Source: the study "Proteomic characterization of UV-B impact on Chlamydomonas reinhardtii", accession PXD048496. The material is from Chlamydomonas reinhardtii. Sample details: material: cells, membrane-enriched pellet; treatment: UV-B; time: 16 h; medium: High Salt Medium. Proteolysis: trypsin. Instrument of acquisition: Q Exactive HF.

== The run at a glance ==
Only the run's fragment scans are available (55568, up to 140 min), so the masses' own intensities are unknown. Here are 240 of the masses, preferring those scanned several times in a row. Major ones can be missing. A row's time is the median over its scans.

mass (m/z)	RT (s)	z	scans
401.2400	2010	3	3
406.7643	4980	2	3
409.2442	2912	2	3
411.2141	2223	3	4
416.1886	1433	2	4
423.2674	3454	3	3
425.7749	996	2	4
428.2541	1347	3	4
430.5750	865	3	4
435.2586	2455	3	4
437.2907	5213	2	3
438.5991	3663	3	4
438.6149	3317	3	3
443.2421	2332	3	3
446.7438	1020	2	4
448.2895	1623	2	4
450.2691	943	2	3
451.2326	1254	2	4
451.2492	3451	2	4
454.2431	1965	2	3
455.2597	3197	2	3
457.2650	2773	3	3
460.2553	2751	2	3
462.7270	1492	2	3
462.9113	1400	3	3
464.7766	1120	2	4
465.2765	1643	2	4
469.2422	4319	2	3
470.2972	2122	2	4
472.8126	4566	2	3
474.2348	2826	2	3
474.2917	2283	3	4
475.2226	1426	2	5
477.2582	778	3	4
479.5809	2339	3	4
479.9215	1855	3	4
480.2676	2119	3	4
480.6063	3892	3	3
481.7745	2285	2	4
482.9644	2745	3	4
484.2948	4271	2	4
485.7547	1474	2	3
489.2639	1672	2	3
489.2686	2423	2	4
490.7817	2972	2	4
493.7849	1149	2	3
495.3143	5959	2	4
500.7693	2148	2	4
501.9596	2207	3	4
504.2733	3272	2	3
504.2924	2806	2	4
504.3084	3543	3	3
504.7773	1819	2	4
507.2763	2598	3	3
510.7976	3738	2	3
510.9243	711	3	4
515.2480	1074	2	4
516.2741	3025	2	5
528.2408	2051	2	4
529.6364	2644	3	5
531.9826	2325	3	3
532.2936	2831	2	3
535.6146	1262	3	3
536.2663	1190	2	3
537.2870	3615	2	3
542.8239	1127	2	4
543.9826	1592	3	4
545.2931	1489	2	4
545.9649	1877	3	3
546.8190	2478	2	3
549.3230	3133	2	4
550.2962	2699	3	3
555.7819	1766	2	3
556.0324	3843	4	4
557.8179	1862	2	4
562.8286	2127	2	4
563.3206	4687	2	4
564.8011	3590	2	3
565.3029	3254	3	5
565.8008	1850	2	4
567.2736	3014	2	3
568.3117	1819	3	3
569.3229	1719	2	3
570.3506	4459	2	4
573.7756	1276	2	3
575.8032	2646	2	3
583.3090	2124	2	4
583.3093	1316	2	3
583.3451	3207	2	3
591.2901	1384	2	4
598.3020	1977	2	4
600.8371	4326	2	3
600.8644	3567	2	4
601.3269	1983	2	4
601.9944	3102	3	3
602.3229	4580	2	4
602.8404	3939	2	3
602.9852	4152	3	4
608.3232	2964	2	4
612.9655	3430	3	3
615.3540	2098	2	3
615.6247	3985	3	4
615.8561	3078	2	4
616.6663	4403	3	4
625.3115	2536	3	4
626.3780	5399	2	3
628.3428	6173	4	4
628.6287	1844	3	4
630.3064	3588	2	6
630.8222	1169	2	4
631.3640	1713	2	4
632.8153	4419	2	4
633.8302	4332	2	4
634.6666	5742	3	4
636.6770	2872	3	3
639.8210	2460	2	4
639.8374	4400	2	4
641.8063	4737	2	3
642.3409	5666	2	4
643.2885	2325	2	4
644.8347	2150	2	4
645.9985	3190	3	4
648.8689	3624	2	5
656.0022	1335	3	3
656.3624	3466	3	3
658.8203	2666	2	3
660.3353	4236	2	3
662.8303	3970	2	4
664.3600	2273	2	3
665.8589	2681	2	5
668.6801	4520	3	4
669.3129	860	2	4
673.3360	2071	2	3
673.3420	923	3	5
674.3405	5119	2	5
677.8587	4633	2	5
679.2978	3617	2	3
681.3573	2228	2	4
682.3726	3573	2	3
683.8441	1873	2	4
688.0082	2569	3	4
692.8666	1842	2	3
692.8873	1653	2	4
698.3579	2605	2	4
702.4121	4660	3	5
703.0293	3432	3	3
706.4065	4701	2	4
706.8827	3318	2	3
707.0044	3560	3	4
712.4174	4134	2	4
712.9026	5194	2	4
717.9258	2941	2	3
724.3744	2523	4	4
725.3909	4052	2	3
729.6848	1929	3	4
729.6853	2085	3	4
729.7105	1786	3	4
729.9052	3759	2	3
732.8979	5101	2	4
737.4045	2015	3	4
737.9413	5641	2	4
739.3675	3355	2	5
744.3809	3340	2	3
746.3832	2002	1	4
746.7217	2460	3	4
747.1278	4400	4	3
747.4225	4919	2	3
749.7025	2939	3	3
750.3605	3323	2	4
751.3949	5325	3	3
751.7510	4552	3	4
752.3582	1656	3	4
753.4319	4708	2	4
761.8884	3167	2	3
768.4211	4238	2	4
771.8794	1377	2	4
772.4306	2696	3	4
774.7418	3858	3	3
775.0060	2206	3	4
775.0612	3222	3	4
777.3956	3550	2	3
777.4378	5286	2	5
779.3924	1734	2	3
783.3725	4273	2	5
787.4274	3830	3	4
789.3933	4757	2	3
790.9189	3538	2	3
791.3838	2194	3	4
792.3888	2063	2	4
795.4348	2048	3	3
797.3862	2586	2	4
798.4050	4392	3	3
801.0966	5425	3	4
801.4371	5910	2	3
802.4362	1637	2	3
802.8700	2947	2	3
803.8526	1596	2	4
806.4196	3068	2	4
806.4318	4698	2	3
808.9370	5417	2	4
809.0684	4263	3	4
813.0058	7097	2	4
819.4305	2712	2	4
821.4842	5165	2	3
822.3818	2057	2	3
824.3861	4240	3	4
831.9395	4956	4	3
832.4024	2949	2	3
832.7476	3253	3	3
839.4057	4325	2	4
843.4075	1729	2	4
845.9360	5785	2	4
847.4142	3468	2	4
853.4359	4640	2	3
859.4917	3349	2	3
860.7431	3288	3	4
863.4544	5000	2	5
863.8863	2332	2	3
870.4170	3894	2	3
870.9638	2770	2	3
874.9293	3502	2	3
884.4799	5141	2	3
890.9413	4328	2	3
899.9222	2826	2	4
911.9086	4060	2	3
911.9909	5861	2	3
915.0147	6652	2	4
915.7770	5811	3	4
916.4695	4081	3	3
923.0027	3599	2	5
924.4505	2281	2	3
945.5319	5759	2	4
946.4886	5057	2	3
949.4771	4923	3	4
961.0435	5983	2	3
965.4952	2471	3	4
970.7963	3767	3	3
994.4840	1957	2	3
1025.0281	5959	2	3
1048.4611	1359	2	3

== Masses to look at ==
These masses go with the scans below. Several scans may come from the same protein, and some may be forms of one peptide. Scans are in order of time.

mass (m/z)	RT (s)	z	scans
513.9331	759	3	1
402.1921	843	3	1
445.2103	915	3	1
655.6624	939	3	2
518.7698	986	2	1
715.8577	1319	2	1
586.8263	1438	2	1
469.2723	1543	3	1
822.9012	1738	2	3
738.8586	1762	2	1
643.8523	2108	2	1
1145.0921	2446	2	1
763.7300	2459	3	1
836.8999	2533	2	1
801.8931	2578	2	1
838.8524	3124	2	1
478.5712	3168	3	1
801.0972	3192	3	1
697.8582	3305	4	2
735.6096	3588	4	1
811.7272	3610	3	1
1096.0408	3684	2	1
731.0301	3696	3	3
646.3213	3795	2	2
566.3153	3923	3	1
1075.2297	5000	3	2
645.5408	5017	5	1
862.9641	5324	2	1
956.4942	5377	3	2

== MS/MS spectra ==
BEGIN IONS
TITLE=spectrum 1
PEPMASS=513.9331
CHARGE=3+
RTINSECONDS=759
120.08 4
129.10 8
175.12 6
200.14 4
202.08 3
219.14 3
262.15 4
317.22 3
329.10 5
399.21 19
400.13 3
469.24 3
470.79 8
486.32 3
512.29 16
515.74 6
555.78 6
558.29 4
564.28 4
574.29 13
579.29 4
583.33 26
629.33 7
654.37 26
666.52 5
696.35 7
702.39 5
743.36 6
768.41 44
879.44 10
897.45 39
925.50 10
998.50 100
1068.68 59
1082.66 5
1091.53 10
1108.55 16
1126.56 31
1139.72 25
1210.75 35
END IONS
Match: VSNLQTENAALHSR (prob. 0.99)
From: BZIP domain-containing protein (CHLRE_16g653300v5, A0A2K3CSZ7)
Ion assignments: 175.12 (y1), 262.15 (y2), 399.21 (y3), 512.29 (y4), 583.33 (y5), 654.37 (y6), 768.41 (y7), 897.45 (y8), 998.50 (y9), 1126.56 (y10), 879.44 (y8-H2O), 1108.55 (y10-H2O), 202.08 (SN internal)

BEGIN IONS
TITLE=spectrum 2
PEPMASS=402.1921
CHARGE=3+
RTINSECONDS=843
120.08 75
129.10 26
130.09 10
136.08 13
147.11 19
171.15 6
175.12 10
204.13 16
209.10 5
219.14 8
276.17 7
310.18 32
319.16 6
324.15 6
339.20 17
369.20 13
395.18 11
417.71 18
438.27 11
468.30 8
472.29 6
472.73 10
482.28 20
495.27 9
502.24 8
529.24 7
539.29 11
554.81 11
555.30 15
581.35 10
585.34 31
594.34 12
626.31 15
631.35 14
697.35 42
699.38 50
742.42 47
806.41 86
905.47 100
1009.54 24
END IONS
Match: FNDENFKYK (prob. 0.99)
From: Peptidyl-prolyl cis-trans isomerase (CHLRE_12g495951v5, A8JDL5)
Ion assignments: 147.11 (y1), 310.18 (y2), 438.27 (y3), 585.34 (y4), 699.38 (y5), 129.10 (y1-H2O), 130.09 (y1-NH3), 120.08 (immonium F), 136.08 (immonium Y)

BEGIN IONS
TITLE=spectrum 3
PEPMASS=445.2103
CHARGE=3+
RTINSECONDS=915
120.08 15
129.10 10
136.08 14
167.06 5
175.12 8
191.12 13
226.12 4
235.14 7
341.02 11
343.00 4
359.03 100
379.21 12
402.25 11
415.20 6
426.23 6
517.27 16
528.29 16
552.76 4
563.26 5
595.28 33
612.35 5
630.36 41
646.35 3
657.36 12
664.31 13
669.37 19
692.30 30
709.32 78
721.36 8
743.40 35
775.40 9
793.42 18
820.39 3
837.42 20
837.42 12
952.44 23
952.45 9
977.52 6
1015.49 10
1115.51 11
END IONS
Match: AFYDKNSEGFR (prob. 0.99)
From: Uncharacterized protein (CHLRE_16g670973v5, A8JBE2)
Ion assignments: 175.12 (y1), 379.21 (y3), 595.28 (y5), 709.32 (y6), 837.42 (y7), 952.45 (y8), 1115.51 (y9), 692.30 (y6-NH3), 820.39 (y7-NH3), 191.12 (a2), 120.08 (immonium F), 136.08 (immonium Y)

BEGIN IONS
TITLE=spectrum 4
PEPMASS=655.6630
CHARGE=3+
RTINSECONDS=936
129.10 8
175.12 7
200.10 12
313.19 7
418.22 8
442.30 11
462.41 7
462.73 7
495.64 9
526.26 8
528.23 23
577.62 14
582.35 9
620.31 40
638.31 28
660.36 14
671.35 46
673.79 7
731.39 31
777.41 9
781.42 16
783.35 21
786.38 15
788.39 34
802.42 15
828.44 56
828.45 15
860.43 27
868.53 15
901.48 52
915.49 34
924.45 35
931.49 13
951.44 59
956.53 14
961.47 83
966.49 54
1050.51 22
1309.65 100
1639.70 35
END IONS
Match: MKEHEGAPAVSPAELEAAK (prob. 0.90)
From: asparagine--tRNA ligase (CHLRE_03g193800v5, A0A2K3DYJ4)
Ion assignments: 418.22 (y4), 660.36 (y6), 731.39 (y7), 828.45 (y8), 915.49 (y9), 783.35 (b7), 951.44 (b9), 1050.51 (b10), 129.10 (y1-H2O)

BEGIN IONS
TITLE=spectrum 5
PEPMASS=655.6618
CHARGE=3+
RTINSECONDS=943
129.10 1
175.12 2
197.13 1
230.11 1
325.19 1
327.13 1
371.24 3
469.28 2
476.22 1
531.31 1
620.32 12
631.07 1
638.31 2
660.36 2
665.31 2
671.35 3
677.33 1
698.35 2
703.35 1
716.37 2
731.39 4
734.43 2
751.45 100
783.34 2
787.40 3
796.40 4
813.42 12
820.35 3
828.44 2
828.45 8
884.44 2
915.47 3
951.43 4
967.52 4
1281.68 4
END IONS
The same precursor as scan 4 and at about the same time. Recurring here: scan 4's b7, b9, y6, y7, y8 and y9.
Match: MKEHEGAPAVSPAELEAAK (prob. 0.90)
From: asparagine--tRNA ligase (CHLRE_03g193800v5, A0A2K3DYJ4)
Ion assignments: 531.31 (y5), 660.36 (y6), 731.39 (y7), 828.45 (y8), 915.47 (y9), 783.34 (b7), 951.43 (b9), 476.22 (b9^2), 129.10 (y1-H2O)

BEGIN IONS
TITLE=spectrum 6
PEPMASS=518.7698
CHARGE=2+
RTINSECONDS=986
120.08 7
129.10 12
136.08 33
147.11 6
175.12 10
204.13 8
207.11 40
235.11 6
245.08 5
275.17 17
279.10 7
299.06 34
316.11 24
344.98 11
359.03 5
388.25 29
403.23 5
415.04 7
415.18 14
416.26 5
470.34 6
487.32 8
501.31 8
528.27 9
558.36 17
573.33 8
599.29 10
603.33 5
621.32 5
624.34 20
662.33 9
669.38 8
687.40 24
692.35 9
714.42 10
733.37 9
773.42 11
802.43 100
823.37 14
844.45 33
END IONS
Match: AYDEAVLAGK (prob. 0.99)
From: Uncharacterized protein (CHLRE_09g402300v5, A8J1J8)
Ion assignments: 147.11 (y1), 204.13 (y2), 275.17 (y3), 388.25 (y4), 487.32 (y5), 558.36 (y6), 687.40 (y7), 802.43 (y8), 235.11 (b2), 129.10 (y1-H2O), 669.38 (y7-H2O), 207.11 (a2), 245.08 (DE internal), 279.10 (YD internal), 316.11 (DEA internal), 415.18 (DEAV internal), 136.08 (immonium Y)

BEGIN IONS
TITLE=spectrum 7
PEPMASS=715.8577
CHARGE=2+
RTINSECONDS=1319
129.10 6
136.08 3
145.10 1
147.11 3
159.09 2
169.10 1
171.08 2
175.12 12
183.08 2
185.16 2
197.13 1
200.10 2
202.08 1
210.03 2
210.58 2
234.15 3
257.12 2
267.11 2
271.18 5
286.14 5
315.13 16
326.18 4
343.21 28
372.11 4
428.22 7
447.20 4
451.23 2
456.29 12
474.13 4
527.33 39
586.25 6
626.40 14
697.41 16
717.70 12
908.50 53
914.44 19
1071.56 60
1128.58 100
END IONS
Match: GGSTGYD(-h2o)NAVALPAR (prob. 0.85)
From: Oxygen-evolving enhancer protein 1, chloroplastic (PSBO, P12853)
Ion assignments: 175.12 (y1), 343.21 (y3), 456.29 (y4), 527.33 (y5), 626.40 (y6), 908.50 (y9), 1071.56 (y10), 1128.58 (y11), 202.08 (b3), 326.18 (y3-NH3), 169.10 (PA internal), 136.08 (immonium Y)

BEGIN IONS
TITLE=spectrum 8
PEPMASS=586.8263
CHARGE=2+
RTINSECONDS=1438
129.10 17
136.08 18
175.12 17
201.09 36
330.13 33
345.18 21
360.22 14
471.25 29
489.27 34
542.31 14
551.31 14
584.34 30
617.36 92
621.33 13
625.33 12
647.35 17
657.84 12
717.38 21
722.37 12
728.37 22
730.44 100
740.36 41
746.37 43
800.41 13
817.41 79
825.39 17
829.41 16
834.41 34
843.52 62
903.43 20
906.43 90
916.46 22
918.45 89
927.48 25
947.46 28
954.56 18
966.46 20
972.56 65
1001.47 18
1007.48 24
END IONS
Match: AEELLKENVK (prob. 0.90)
From: Oxygen-evolving enhancer protein 1, chloroplastic (PSBO, P12853)
Ion assignments: 360.22 (y3), 489.27 (y4), 617.36 (y5), 730.44 (y6), 843.52 (y7), 972.56 (y8), 551.31 (y9^2), 201.09 (b2), 330.13 (b3), 927.48 (b8), 471.25 (y4-H2O), 954.56 (y8-H2O), 542.31 (y9-H2O^2)

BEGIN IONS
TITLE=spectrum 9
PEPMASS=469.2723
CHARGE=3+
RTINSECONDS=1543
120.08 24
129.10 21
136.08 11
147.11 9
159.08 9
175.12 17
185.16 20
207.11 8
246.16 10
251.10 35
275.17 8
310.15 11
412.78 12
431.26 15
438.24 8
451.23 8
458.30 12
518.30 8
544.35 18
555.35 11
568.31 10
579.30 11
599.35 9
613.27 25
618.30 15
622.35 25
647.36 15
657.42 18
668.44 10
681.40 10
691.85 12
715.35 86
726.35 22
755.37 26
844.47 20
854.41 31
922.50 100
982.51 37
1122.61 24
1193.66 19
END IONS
Match: LVASIGDKYLAGAK (prob. 0.99)
From: Uncharacterized protein (CHLRE_16g670973v5, A8JBE2)
Ion assignments: 147.11 (y1), 275.17 (y3), 622.35 (y6), 922.50 (y9), 518.30 (y10^2), 1122.61 (y11), 1193.66 (y12), 129.10 (y1-H2O), 185.16 (a2), 136.08 (immonium Y)

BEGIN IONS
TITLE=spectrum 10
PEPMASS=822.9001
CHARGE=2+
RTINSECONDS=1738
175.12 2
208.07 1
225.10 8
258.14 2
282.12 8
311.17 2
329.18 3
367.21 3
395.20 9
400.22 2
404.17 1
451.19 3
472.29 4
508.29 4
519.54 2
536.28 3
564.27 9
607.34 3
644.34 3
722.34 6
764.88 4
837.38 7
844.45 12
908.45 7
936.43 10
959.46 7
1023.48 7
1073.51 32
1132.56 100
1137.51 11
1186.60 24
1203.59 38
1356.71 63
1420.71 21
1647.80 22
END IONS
Match: SHGLINDSIGDM(ox)LTR (prob. 0.99)
From: Small ribosomal subunit protein uS8c (rps8, P59775)
Ion assignments: 175.12 (y1), 536.28 (y4), 908.45 (y8), 1023.48 (y9), 1137.51 (y10), 1420.71 (y13), 225.10 (b2), 282.12 (b3), 395.20 (b4), 508.29 (b5), 472.29 (y4-CH4SO), 644.34 (y6-CH4SO), 844.45 (y8-CH4SO), 1073.51 (y10-CH4SO), 1186.60 (y11-CH4SO), 1356.71 (y13-CH4SO), 367.21 (a4)
Another precursor seems to contribute: ALSGIAPVVDASSSQSR/2 at m/z 822.93, with 329.18 (b4), 564.27 (y5), 722.34 (y7), 936.43 (y9), 1132.56 (y11), 1203.59 (y12)

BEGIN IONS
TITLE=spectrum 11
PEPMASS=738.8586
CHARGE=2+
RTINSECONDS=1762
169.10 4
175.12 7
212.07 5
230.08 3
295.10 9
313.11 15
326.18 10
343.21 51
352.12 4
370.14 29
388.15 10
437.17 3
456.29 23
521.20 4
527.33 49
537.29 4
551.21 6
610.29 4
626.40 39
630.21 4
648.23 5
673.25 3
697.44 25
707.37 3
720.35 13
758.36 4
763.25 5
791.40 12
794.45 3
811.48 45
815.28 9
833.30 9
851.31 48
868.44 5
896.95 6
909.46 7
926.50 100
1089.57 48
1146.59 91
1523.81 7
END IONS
Compared with scan 7, this peptide measures about 46.00 Da heavier. Recurring here: scan 7's y1, y3, y4, y5 and y6.
Match: (fo)-GGSTGYDNAVALPAR (prob. 0.80)
From: Oxygen-evolving enhancer protein 1, chloroplastic (PSBO, P12853), if the peptide is right
Ion assignments: 175.12 (y1), 343.21 (y3), 456.29 (y4), 527.33 (y5), 626.40 (y6), 697.44 (y7), 811.48 (y8), 926.50 (y9), 1089.57 (y10), 1146.59 (y11), 230.08 (b3), 388.15 (b5), 551.21 (b6), 851.31 (b9), 326.18 (y3-NH3), 794.45 (y8-NH3), 212.07 (b3-H2O), 313.11 (b4-H2O), 370.14 (b5-H2O), 648.23 (b7-H2O), 763.25 (b8-NH3), 169.10 (PA internal), 437.17 (TGYD internal)

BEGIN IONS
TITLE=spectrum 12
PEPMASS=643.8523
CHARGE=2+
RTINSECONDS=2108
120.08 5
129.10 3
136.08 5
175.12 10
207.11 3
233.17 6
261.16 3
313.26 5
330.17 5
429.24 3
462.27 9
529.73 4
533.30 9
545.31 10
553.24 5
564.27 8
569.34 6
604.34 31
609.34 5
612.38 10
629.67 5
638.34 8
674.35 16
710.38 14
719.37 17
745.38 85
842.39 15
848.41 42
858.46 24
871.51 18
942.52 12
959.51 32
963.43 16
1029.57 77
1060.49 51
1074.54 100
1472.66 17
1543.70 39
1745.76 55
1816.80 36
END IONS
Match: VLDTLAEIQER (prob. 0.99)
From: Uncharacterized protein (CHLRE_13g588550v5, A8HUY7)
Ion assignments: 175.12 (y1), 545.31 (y4), 674.35 (y5), 745.38 (y6), 858.46 (y7), 959.51 (y8), 1074.54 (y9), 429.24 (b4), 330.17 (LDT internal)

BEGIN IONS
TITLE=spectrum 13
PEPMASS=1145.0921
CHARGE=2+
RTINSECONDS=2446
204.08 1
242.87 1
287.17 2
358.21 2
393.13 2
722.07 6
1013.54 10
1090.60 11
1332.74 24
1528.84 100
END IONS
Match: GSGIANTC(cam)PVLESGTTNLKELK (prob. 0.60)
From: Oxygen-evolving enhancer protein 1, chloroplastic (PSBO, P12853), if the peptide is right
Ion assignments: 1090.60 (y10), 1332.74 (y12), 1528.84 (y14)

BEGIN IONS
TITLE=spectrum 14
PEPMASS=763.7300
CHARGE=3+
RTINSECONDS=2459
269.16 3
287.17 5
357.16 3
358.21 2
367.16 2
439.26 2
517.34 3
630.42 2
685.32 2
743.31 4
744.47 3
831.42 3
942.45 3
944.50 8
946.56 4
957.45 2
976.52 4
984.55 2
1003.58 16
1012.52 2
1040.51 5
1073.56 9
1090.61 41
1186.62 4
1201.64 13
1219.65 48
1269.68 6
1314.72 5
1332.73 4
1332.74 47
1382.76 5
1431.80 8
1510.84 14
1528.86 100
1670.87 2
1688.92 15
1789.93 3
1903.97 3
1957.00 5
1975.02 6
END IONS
Match: GSGIANTC(cam)PVLESGTTNLKELK (prob. 0.99)
From: Oxygen-evolving enhancer protein 1, chloroplastic (PSBO, P12853)
Ion assignments: 517.34 (y4), 630.42 (y5), 744.47 (y6), 946.56 (y8), 1003.58 (y9), 1090.61 (y10), 1219.65 (y11), 1332.74 (y12), 1431.80 (y13), 1528.86 (y14), 1688.92 (y15), 1789.93 (y16), 1903.97 (y17), 1975.02 (y18), 957.45 (b10), 1201.64 (y11-H2O), 1314.72 (y12-H2O), 1510.84 (y14-H2O), 1670.87 (y15-H2O), 1957.00 (y18-H2O), 743.31 (b8-H2O), 942.45 (b19-NH3^2), 357.16 (C(cam)PV internal), 439.26 (PVLE internal)

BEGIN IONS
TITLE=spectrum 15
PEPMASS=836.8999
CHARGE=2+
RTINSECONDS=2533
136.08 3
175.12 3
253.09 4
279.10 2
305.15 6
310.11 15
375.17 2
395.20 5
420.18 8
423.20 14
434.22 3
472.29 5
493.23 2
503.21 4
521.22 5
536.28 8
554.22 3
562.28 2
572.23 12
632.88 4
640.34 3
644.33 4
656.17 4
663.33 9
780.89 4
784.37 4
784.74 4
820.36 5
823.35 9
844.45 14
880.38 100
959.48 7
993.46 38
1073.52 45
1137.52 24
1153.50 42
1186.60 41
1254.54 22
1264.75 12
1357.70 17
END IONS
Match: (fo)-SHGLINDSIGDM(ox)LTR (prob. 0.40)
From: Small ribosomal subunit protein uS8c (rps8, P59775), if the peptide is right
Ion assignments: 175.12 (y1), 253.09 (b2), 310.11 (b3), 423.20 (b4), 536.28 (b5), 1137.52 (b11), 472.29 (y4-CH4SO), 644.33 (y6-CH4SO), 844.45 (y8-CH4SO), 959.48 (y9-CH4SO), 1073.52 (y10-CH4SO), 395.20 (a4)

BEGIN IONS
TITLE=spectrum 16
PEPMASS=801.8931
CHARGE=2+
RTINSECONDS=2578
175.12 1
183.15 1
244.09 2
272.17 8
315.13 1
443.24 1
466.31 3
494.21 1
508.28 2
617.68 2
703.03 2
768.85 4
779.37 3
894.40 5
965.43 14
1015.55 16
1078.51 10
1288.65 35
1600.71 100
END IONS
Match: NEAPILADSDMSAIR (prob. 0.99)
From: Pyruvate kinase (CHLRE_02g147900v5, A0A2K3E3L1)
Ion assignments: 175.12 (y1), 779.37 (y7), 894.40 (y8), 965.43 (y9), 1078.51 (y10), 1288.65 (y12), 244.09 (b2), 315.13 (b3)

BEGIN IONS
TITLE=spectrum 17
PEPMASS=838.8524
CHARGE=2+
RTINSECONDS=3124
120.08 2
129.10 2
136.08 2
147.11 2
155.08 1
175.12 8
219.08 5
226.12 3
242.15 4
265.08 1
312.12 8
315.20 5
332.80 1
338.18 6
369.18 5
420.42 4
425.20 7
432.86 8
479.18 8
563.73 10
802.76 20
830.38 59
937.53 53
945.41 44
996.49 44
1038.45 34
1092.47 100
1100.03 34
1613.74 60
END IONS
Match: (pyro)-QAELC(cam)FDNQSYYR (prob. 0.99)
From: Pyruvate kinase (CHLRE_02g147900v5, A0A2K3E3L1)
Ion assignments: 175.12 (y1), 338.18 (y2), 830.38 (y6), 945.41 (y7), 1092.47 (y8), 312.12 (b3), 425.20 (b4), 155.08 (a2), 120.08 (immonium F), 136.08 (immonium Y)

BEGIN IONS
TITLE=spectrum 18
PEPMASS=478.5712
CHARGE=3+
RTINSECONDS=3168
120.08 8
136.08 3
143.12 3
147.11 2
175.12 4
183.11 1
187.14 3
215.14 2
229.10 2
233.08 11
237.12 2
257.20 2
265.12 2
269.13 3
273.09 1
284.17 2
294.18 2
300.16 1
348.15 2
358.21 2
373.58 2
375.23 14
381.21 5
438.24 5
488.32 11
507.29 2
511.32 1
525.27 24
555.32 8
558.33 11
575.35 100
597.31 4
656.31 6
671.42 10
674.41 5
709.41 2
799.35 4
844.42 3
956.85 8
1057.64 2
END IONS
Match: LTYTLDAMSGSFK (prob. 0.99)
From: Oxygen-evolving enhancer protein 1, chloroplastic (PSBO, P12853)
Ion assignments: 147.11 (y1), 294.18 (y2), 381.21 (y3), 438.24 (y4), 525.27 (y5), 656.31 (y6), 215.14 (b2), 187.14 (a2), 120.08 (immonium F), 136.08 (immonium Y)

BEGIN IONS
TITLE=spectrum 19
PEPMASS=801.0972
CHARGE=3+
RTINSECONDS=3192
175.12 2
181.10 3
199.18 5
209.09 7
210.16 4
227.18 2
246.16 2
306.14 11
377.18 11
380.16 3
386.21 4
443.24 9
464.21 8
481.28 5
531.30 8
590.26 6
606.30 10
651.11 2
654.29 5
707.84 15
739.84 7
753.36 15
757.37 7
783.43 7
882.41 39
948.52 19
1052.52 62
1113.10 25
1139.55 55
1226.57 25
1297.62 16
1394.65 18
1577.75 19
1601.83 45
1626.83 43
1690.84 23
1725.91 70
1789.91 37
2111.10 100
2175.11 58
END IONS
Match: ILGGTGIVIVSTPEGLM(ox)TDREAR (prob. 0.90)
From: Small ribosomal subunit protein uS8c (rps8, P59775)
Ion assignments: 175.12 (y1), 246.16 (y2), 531.30 (y4), 739.84 (y13^2), 1577.75 (y14), 1690.84 (y15), 1789.91 (y16), 2175.11 (y21), 227.18 (b2), 1626.83 (y15-CH4SO), 1725.91 (y16-CH4SO), 2111.10 (y21-CH4SO), 481.28 (b6-H2O), 199.18 (a2)

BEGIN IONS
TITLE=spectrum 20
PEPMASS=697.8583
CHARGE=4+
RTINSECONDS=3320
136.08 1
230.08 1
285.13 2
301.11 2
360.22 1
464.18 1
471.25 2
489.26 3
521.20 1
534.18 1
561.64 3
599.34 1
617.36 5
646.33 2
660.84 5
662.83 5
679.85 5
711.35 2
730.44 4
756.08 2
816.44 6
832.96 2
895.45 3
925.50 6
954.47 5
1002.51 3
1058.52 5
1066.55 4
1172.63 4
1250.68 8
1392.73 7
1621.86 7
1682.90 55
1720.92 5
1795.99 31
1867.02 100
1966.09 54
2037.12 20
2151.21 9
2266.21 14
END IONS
Relative to scan 8, the neutral mass is about 1615.77 Da heavier. Recurring here: that scan's y3, y4, y5 and y6.
Match: GGSTGYDNAVALPARADAEELLKENVK (prob. 0.90)
From: Oxygen-evolving enhancer protein 1, chloroplastic (PSBO, P12853)
Ion assignments: 360.22 (y3), 489.26 (y4), 617.36 (y5), 730.44 (y6), 1682.90 (y15), 561.64 (y15^3), 1795.99 (y16), 599.34 (y16^3), 1867.02 (y17), 1966.09 (y18), 2037.12 (y19), 2151.21 (y20), 2266.21 (y21), 756.08 (y21^3), 471.25 (y4-H2O), 832.96 (y15-H2O^2), 925.50 (y17-NH3^2), 230.08 (DN internal), 301.11 (DNA internal), 464.18 (YDNA internal), 136.08 (immonium Y)

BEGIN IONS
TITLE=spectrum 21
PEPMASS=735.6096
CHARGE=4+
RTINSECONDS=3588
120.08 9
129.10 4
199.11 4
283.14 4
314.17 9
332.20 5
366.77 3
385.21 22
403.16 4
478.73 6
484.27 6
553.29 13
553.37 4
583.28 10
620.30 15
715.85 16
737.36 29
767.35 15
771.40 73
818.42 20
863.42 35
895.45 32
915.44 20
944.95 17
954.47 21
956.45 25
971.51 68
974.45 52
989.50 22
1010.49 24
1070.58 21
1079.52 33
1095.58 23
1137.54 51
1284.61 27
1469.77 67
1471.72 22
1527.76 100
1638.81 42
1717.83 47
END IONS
Match: AGSYKLENFC(cam)IEPTSFTVKEESQFK (prob. 0.90)
From: Oxygen-evolving enhancer protein 1, chloroplastic (PSBO, P12853)
Ion assignments: 767.35 (y6), 895.45 (y7), 715.85 (y12^2), 1527.76 (y13), 863.42 (b8), 1010.49 (b9), 129.10 (y1-H2O), 620.30 (y5-H2O), 1638.81 (y14-H2O), 403.16 (C(cam)IE internal), 120.08 (immonium F)

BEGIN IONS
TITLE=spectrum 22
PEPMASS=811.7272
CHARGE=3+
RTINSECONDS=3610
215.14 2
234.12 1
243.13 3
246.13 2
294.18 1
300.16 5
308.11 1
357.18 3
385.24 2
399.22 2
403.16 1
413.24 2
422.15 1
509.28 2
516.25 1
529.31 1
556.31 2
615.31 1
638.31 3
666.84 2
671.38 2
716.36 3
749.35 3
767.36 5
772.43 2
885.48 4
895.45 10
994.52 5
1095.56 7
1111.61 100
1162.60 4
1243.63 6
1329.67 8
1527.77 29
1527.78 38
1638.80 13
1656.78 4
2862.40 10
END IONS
Relative to scan 21, the neutral mass is about 506.25 Da lighter. Recurring here: that scan's y6, y7 and y13. Moved by the same mass: scan 21's b8 to 357.18 (b3 here).
Match: LENFC(cam)IEPTSFTVKEESQFK (prob. 0.99)
From: Oxygen-evolving enhancer protein 1, chloroplastic (PSBO, P12853)
Ion assignments: 294.18 (y2), 509.28 (y4), 638.31 (y5), 767.36 (y6), 895.45 (y7), 994.52 (y8), 1095.56 (y9), 1329.67 (y11), 1527.77 (y13), 1656.78 (y14), 243.13 (b2), 357.18 (b3), 749.35 (y6-H2O), 1638.80 (y14-H2O), 215.14 (a2), 422.15 (NFC(cam) internal)
Another precursor seems to contribute: LDALVPELTAAPAVSR/2 at m/z 811.96, with 300.16 (b3), 413.24 (b4), 529.31 (y5), 671.38 (y7), 772.43 (y8), 1111.61 (y11)

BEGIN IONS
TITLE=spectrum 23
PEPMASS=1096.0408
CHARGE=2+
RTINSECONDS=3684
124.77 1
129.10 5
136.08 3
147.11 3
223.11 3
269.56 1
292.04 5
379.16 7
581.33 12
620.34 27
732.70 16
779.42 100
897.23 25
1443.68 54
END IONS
Match: AGSYKLENFC(cam)IEPTSFTVK (prob. 0.90)
From: Oxygen-evolving enhancer protein 1, chloroplastic (PSBO, P12853)
Ion assignments: 147.11 (y1), 581.33 (y5), 779.42 (y7), 379.16 (b4), 620.34 (b6), 129.10 (y1-H2O), 136.08 (immonium Y)

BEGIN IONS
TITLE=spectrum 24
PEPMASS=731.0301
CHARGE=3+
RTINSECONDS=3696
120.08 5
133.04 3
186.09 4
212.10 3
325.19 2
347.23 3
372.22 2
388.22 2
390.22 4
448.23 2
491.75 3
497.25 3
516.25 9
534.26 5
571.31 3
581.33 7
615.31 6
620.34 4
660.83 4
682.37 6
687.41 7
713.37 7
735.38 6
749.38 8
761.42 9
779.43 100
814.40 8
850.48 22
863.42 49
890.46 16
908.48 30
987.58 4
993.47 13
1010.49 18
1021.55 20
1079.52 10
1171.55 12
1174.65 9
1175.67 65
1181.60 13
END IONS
Same neutral mass as scan 23, at another charge and at about the same time. Recurring here: scan 23's b6, y5 and y7.
Match: AGSYKLENFC(cam)IEPTSFTVK (prob. 0.99)
From: Oxygen-evolving enhancer protein 1, chloroplastic (PSBO, P12853)
Ion assignments: 347.23 (y3), 581.33 (y5), 682.37 (y6), 779.43 (y7), 390.22 (y7^2), 908.48 (y8), 1021.55 (y9), 1181.60 (y10), 620.34 (b6), 749.38 (b7), 863.42 (b8), 1010.49 (b9), 761.42 (y7-H2O), 890.46 (y8-H2O), 993.47 (b9-NH3), 534.26 (PTSFT internal), 120.08 (immonium F), 133.04 (immonium C(cam))

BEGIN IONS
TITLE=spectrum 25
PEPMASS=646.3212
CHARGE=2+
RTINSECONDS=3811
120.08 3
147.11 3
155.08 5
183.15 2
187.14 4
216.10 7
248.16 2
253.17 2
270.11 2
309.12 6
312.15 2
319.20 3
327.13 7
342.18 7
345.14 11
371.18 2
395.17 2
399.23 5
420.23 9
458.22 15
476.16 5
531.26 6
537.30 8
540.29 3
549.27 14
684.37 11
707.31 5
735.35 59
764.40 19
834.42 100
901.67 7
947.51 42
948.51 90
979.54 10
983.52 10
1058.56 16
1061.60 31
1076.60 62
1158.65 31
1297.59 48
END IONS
Match: (ac)-SSQLVWEC(cam)IK (prob. 0.99)
From: Ribosomal eL28/Mak16 domain-containing protein (CHLRE_11g467578v5, A0A2K3D7C4)
Ion assignments: 147.11 (y1), 420.23 (y3), 549.27 (y4), 735.35 (y5), 834.42 (y6), 947.51 (y7), 345.14 (b3), 458.22 (b4), 531.26 (y4-H2O), 327.13 (b3-H2O), 476.16 (WEC(cam) internal)

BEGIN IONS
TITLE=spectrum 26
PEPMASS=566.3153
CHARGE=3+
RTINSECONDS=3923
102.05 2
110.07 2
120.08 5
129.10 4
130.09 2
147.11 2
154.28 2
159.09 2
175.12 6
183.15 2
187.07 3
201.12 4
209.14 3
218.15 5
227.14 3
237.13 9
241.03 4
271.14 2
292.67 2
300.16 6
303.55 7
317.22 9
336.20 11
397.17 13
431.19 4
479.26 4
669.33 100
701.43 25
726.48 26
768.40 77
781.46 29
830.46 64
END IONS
Match: HVVFGEVVEGLDVVAK (prob. 0.99)
From: Peptidyl-prolyl cis-trans isomerase (CHLRE_12g495951v5, A8JDL5)
Ion assignments: 147.11 (y1), 218.15 (y2), 317.22 (y3), 701.43 (y7), 830.46 (y8), 237.13 (b2), 336.20 (b3), 669.33 (b6), 768.40 (b7), 129.10 (y1-H2O), 130.09 (y1-NH3), 201.12 (y2-NH3), 209.14 (a2), 300.16 (EGL internal), 102.05 (immonium E), 110.07 (immonium H), 120.08 (immonium F)

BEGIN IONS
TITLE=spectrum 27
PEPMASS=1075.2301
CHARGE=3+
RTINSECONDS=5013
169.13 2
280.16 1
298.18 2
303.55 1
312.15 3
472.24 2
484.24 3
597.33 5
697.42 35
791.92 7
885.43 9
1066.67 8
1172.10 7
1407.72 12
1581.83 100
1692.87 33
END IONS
Match: VDPVTGEIAGVFESIQPSDTDLGAKPPKDIK (prob. 0.60)
From: Oxygen-evolving enhancer protein 1, chloroplastic (PSBO, P12853), if the peptide is right
Ion assignments: 697.42 (y6), 1066.67 (y10), 1581.83 (y15), 312.15 (b3), 1692.87 (y16-NH3), 298.18 (PVT internal), 484.24 (PVTGE internal), 597.33 (PVTGEI internal)

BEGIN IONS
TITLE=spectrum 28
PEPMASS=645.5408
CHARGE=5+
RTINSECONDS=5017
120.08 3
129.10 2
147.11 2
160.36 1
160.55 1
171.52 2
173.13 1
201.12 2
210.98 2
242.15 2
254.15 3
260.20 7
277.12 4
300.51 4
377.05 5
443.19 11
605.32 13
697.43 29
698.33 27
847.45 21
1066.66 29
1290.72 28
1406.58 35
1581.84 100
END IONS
Match: VDPVTGEIAGVFESIQPSDTDLGAKPPKDIK (prob. 0.60)
From: Oxygen-evolving enhancer protein 1, chloroplastic (PSBO, P12853), if the peptide is right
Ion assignments: 147.11 (y1), 260.20 (y2), 697.43 (y6), 1066.66 (y10), 1581.84 (y15), 698.33 (b7), 129.10 (y1-H2O), 173.13 (VT-CO internal), 201.12 (VT internal), 242.15 (IQ internal), 277.12 (FE internal), 120.08 (immonium F)

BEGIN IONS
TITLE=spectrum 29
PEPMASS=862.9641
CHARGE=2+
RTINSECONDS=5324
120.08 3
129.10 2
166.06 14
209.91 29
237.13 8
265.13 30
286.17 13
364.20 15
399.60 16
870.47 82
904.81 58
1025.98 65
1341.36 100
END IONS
Match: (fo)-HVVFGEVVEGLDVVAK (prob. 0.40)
From: Peptidyl-prolyl cis-trans isomerase (CHLRE_12g495951v5, A8JDL5), if the peptide is right
Ion assignments: 166.06 (b1), 265.13 (b2), 364.20 (b3), 129.10 (y1-H2O), 237.13 (a2), 120.08 (immonium F)

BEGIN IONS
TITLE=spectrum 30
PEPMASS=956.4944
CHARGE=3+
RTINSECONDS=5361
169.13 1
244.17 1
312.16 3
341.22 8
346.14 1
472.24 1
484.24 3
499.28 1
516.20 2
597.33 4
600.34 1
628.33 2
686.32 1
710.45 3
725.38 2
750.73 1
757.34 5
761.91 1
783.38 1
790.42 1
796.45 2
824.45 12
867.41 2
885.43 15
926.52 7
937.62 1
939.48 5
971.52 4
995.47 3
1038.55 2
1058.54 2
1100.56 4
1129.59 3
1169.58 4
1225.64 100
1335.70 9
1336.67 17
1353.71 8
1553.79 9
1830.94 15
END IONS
Match: VDPVTGEIAGVFESIQPSDTDLGAKPPK (prob. 0.90)
From: Oxygen-evolving enhancer protein 1, chloroplastic (PSBO, P12853)
Ion assignments: 244.17 (y2), 341.22 (y3), 710.45 (y7), 926.52 (y9), 1225.64 (y12), 312.16 (b3), 939.48 (b10), 1038.55 (b11), 1335.70 (y13-H2O), 1336.67 (y13-NH3), 725.38 (y14-NH3^2), 484.24 (PVTGE internal), 516.20 (PSDTD internal), 597.33 (PVTGEI internal)

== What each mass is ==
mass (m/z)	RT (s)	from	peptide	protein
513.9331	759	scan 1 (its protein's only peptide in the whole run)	VSNLQTENAALHSR	BZIP domain-containing protein (A0A2K3CSZ7) (rests on one peptide)
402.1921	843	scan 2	FNDENFKYK	Peptidyl-prolyl cis-trans isomerase (A8JDL5)
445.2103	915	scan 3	AFYDKNSEGFR	Uncharacterized protein (A8JBE2)
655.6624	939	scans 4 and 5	MKEHEGAPAVSPAELEAAK	asparagine--tRNA ligase (A0A2K3DYJ4)
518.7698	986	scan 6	AYDEAVLAGK	Uncharacterized protein (A8J1J8)
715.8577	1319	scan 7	GGSTGYD(-h2o)NAVALPAR	PSBO
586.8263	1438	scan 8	AEELLKENVK	PSBO
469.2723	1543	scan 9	LVASIGDKYLAGAK	Uncharacterized protein (A8JBE2)
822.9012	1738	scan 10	SHGLINDSIGDM(ox)LTR	rps8
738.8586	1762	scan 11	(fo)-GGSTGYDNAVALPAR (uncertain)	PSBO, if the peptide is right
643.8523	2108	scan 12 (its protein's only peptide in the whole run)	VLDTLAEIQER	Uncharacterized protein (A8HUY7) (rests on one peptide)
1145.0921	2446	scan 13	GSGIANTC(cam)PVLESGTTNLKELK (uncertain)	PSBO, if the peptide is right
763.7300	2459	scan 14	GSGIANTC(cam)PVLESGTTNLKELK	PSBO
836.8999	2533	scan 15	(fo)-SHGLINDSIGDM(ox)LTR (only a guess)	rps8, if the peptide is right
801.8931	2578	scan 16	NEAPILADSDMSAIR	Pyruvate kinase (A0A2K3E3L1)
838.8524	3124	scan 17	(pyro)-QAELC(cam)FDNQSYYR	Pyruvate kinase (A0A2K3E3L1)
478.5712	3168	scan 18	LTYTLDAMSGSFK	PSBO
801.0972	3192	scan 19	ILGGTGIVIVSTPEGLM(ox)TDREAR	rps8
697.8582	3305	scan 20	GGSTGYDNAVALPARADAEELLKENVK	PSBO
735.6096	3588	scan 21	AGSYKLENFC(cam)IEPTSFTVKEESQFK	PSBO
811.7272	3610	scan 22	LENFC(cam)IEPTSFTVKEESQFK	PSBO
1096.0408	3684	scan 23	AGSYKLENFC(cam)IEPTSFTVK	PSBO
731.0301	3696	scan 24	AGSYKLENFC(cam)IEPTSFTVK	PSBO
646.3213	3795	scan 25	(ac)-SSQLVWEC(cam)IK	Ribosomal eL28/Mak16 domain-containing protein (A0A2K3D7C4)
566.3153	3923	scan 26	HVVFGEVVEGLDVVAK	Peptidyl-prolyl cis-trans isomerase (A8JDL5)
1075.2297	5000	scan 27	VDPVTGEIAGVFESIQPSDTDLGAKPPKDIK (uncertain)	PSBO, if the peptide is right
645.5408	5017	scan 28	VDPVTGEIAGVFESIQPSDTDLGAKPPKDIK (uncertain)	PSBO, if the peptide is right
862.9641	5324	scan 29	(fo)-HVVFGEVVEGLDVVAK (only a guess)	Peptidyl-prolyl cis-trans isomerase (A8JDL5), if the peptide is right
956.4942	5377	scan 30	VDPVTGEIAGVFESIQPSDTDLGAKPPK	PSBO

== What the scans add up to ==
- Scans 2 and 26: 2 peptides of Peptidyl-prolyl cis-trans isomerase (CHLRE_12g495951v5, A8JDL5). These scans cover residues 118-126 and 161-176 of its 200 residues. Scan 29 may belong here too.
- Scans 3 and 9: 2 peptides of Uncharacterized protein (CHLRE_16g670973v5, A8JBE2). These scans cover residues 135-148 and 197-207 of its 214 residues.
- Scans 7, 8, 14, 18, 20, 21, 22, 23, 24 and 30: 9 peptides of Oxygen-evolving enhancer protein 1, chloroplastic (PSBO, P12853). These scans cover residues 67-113, 128-140, 209-235 and 251-278 of its 291 residues. Scans 11, 13, 27 and 28 may belong here too.
- Scans 10 and 19: 2 peptides of Small ribosomal subunit protein uS8c (rps8, P59775). These scans cover residues 3-17 and 106-128 of its 141 residues. Scan 15 may belong here too.
- Scans 16 and 17: 2 peptides of Pyruvate kinase (CHLRE_02g147900v5, A0A2K3E3L1). These scans cover residues 200-214 and 369-381 of its 606 residues.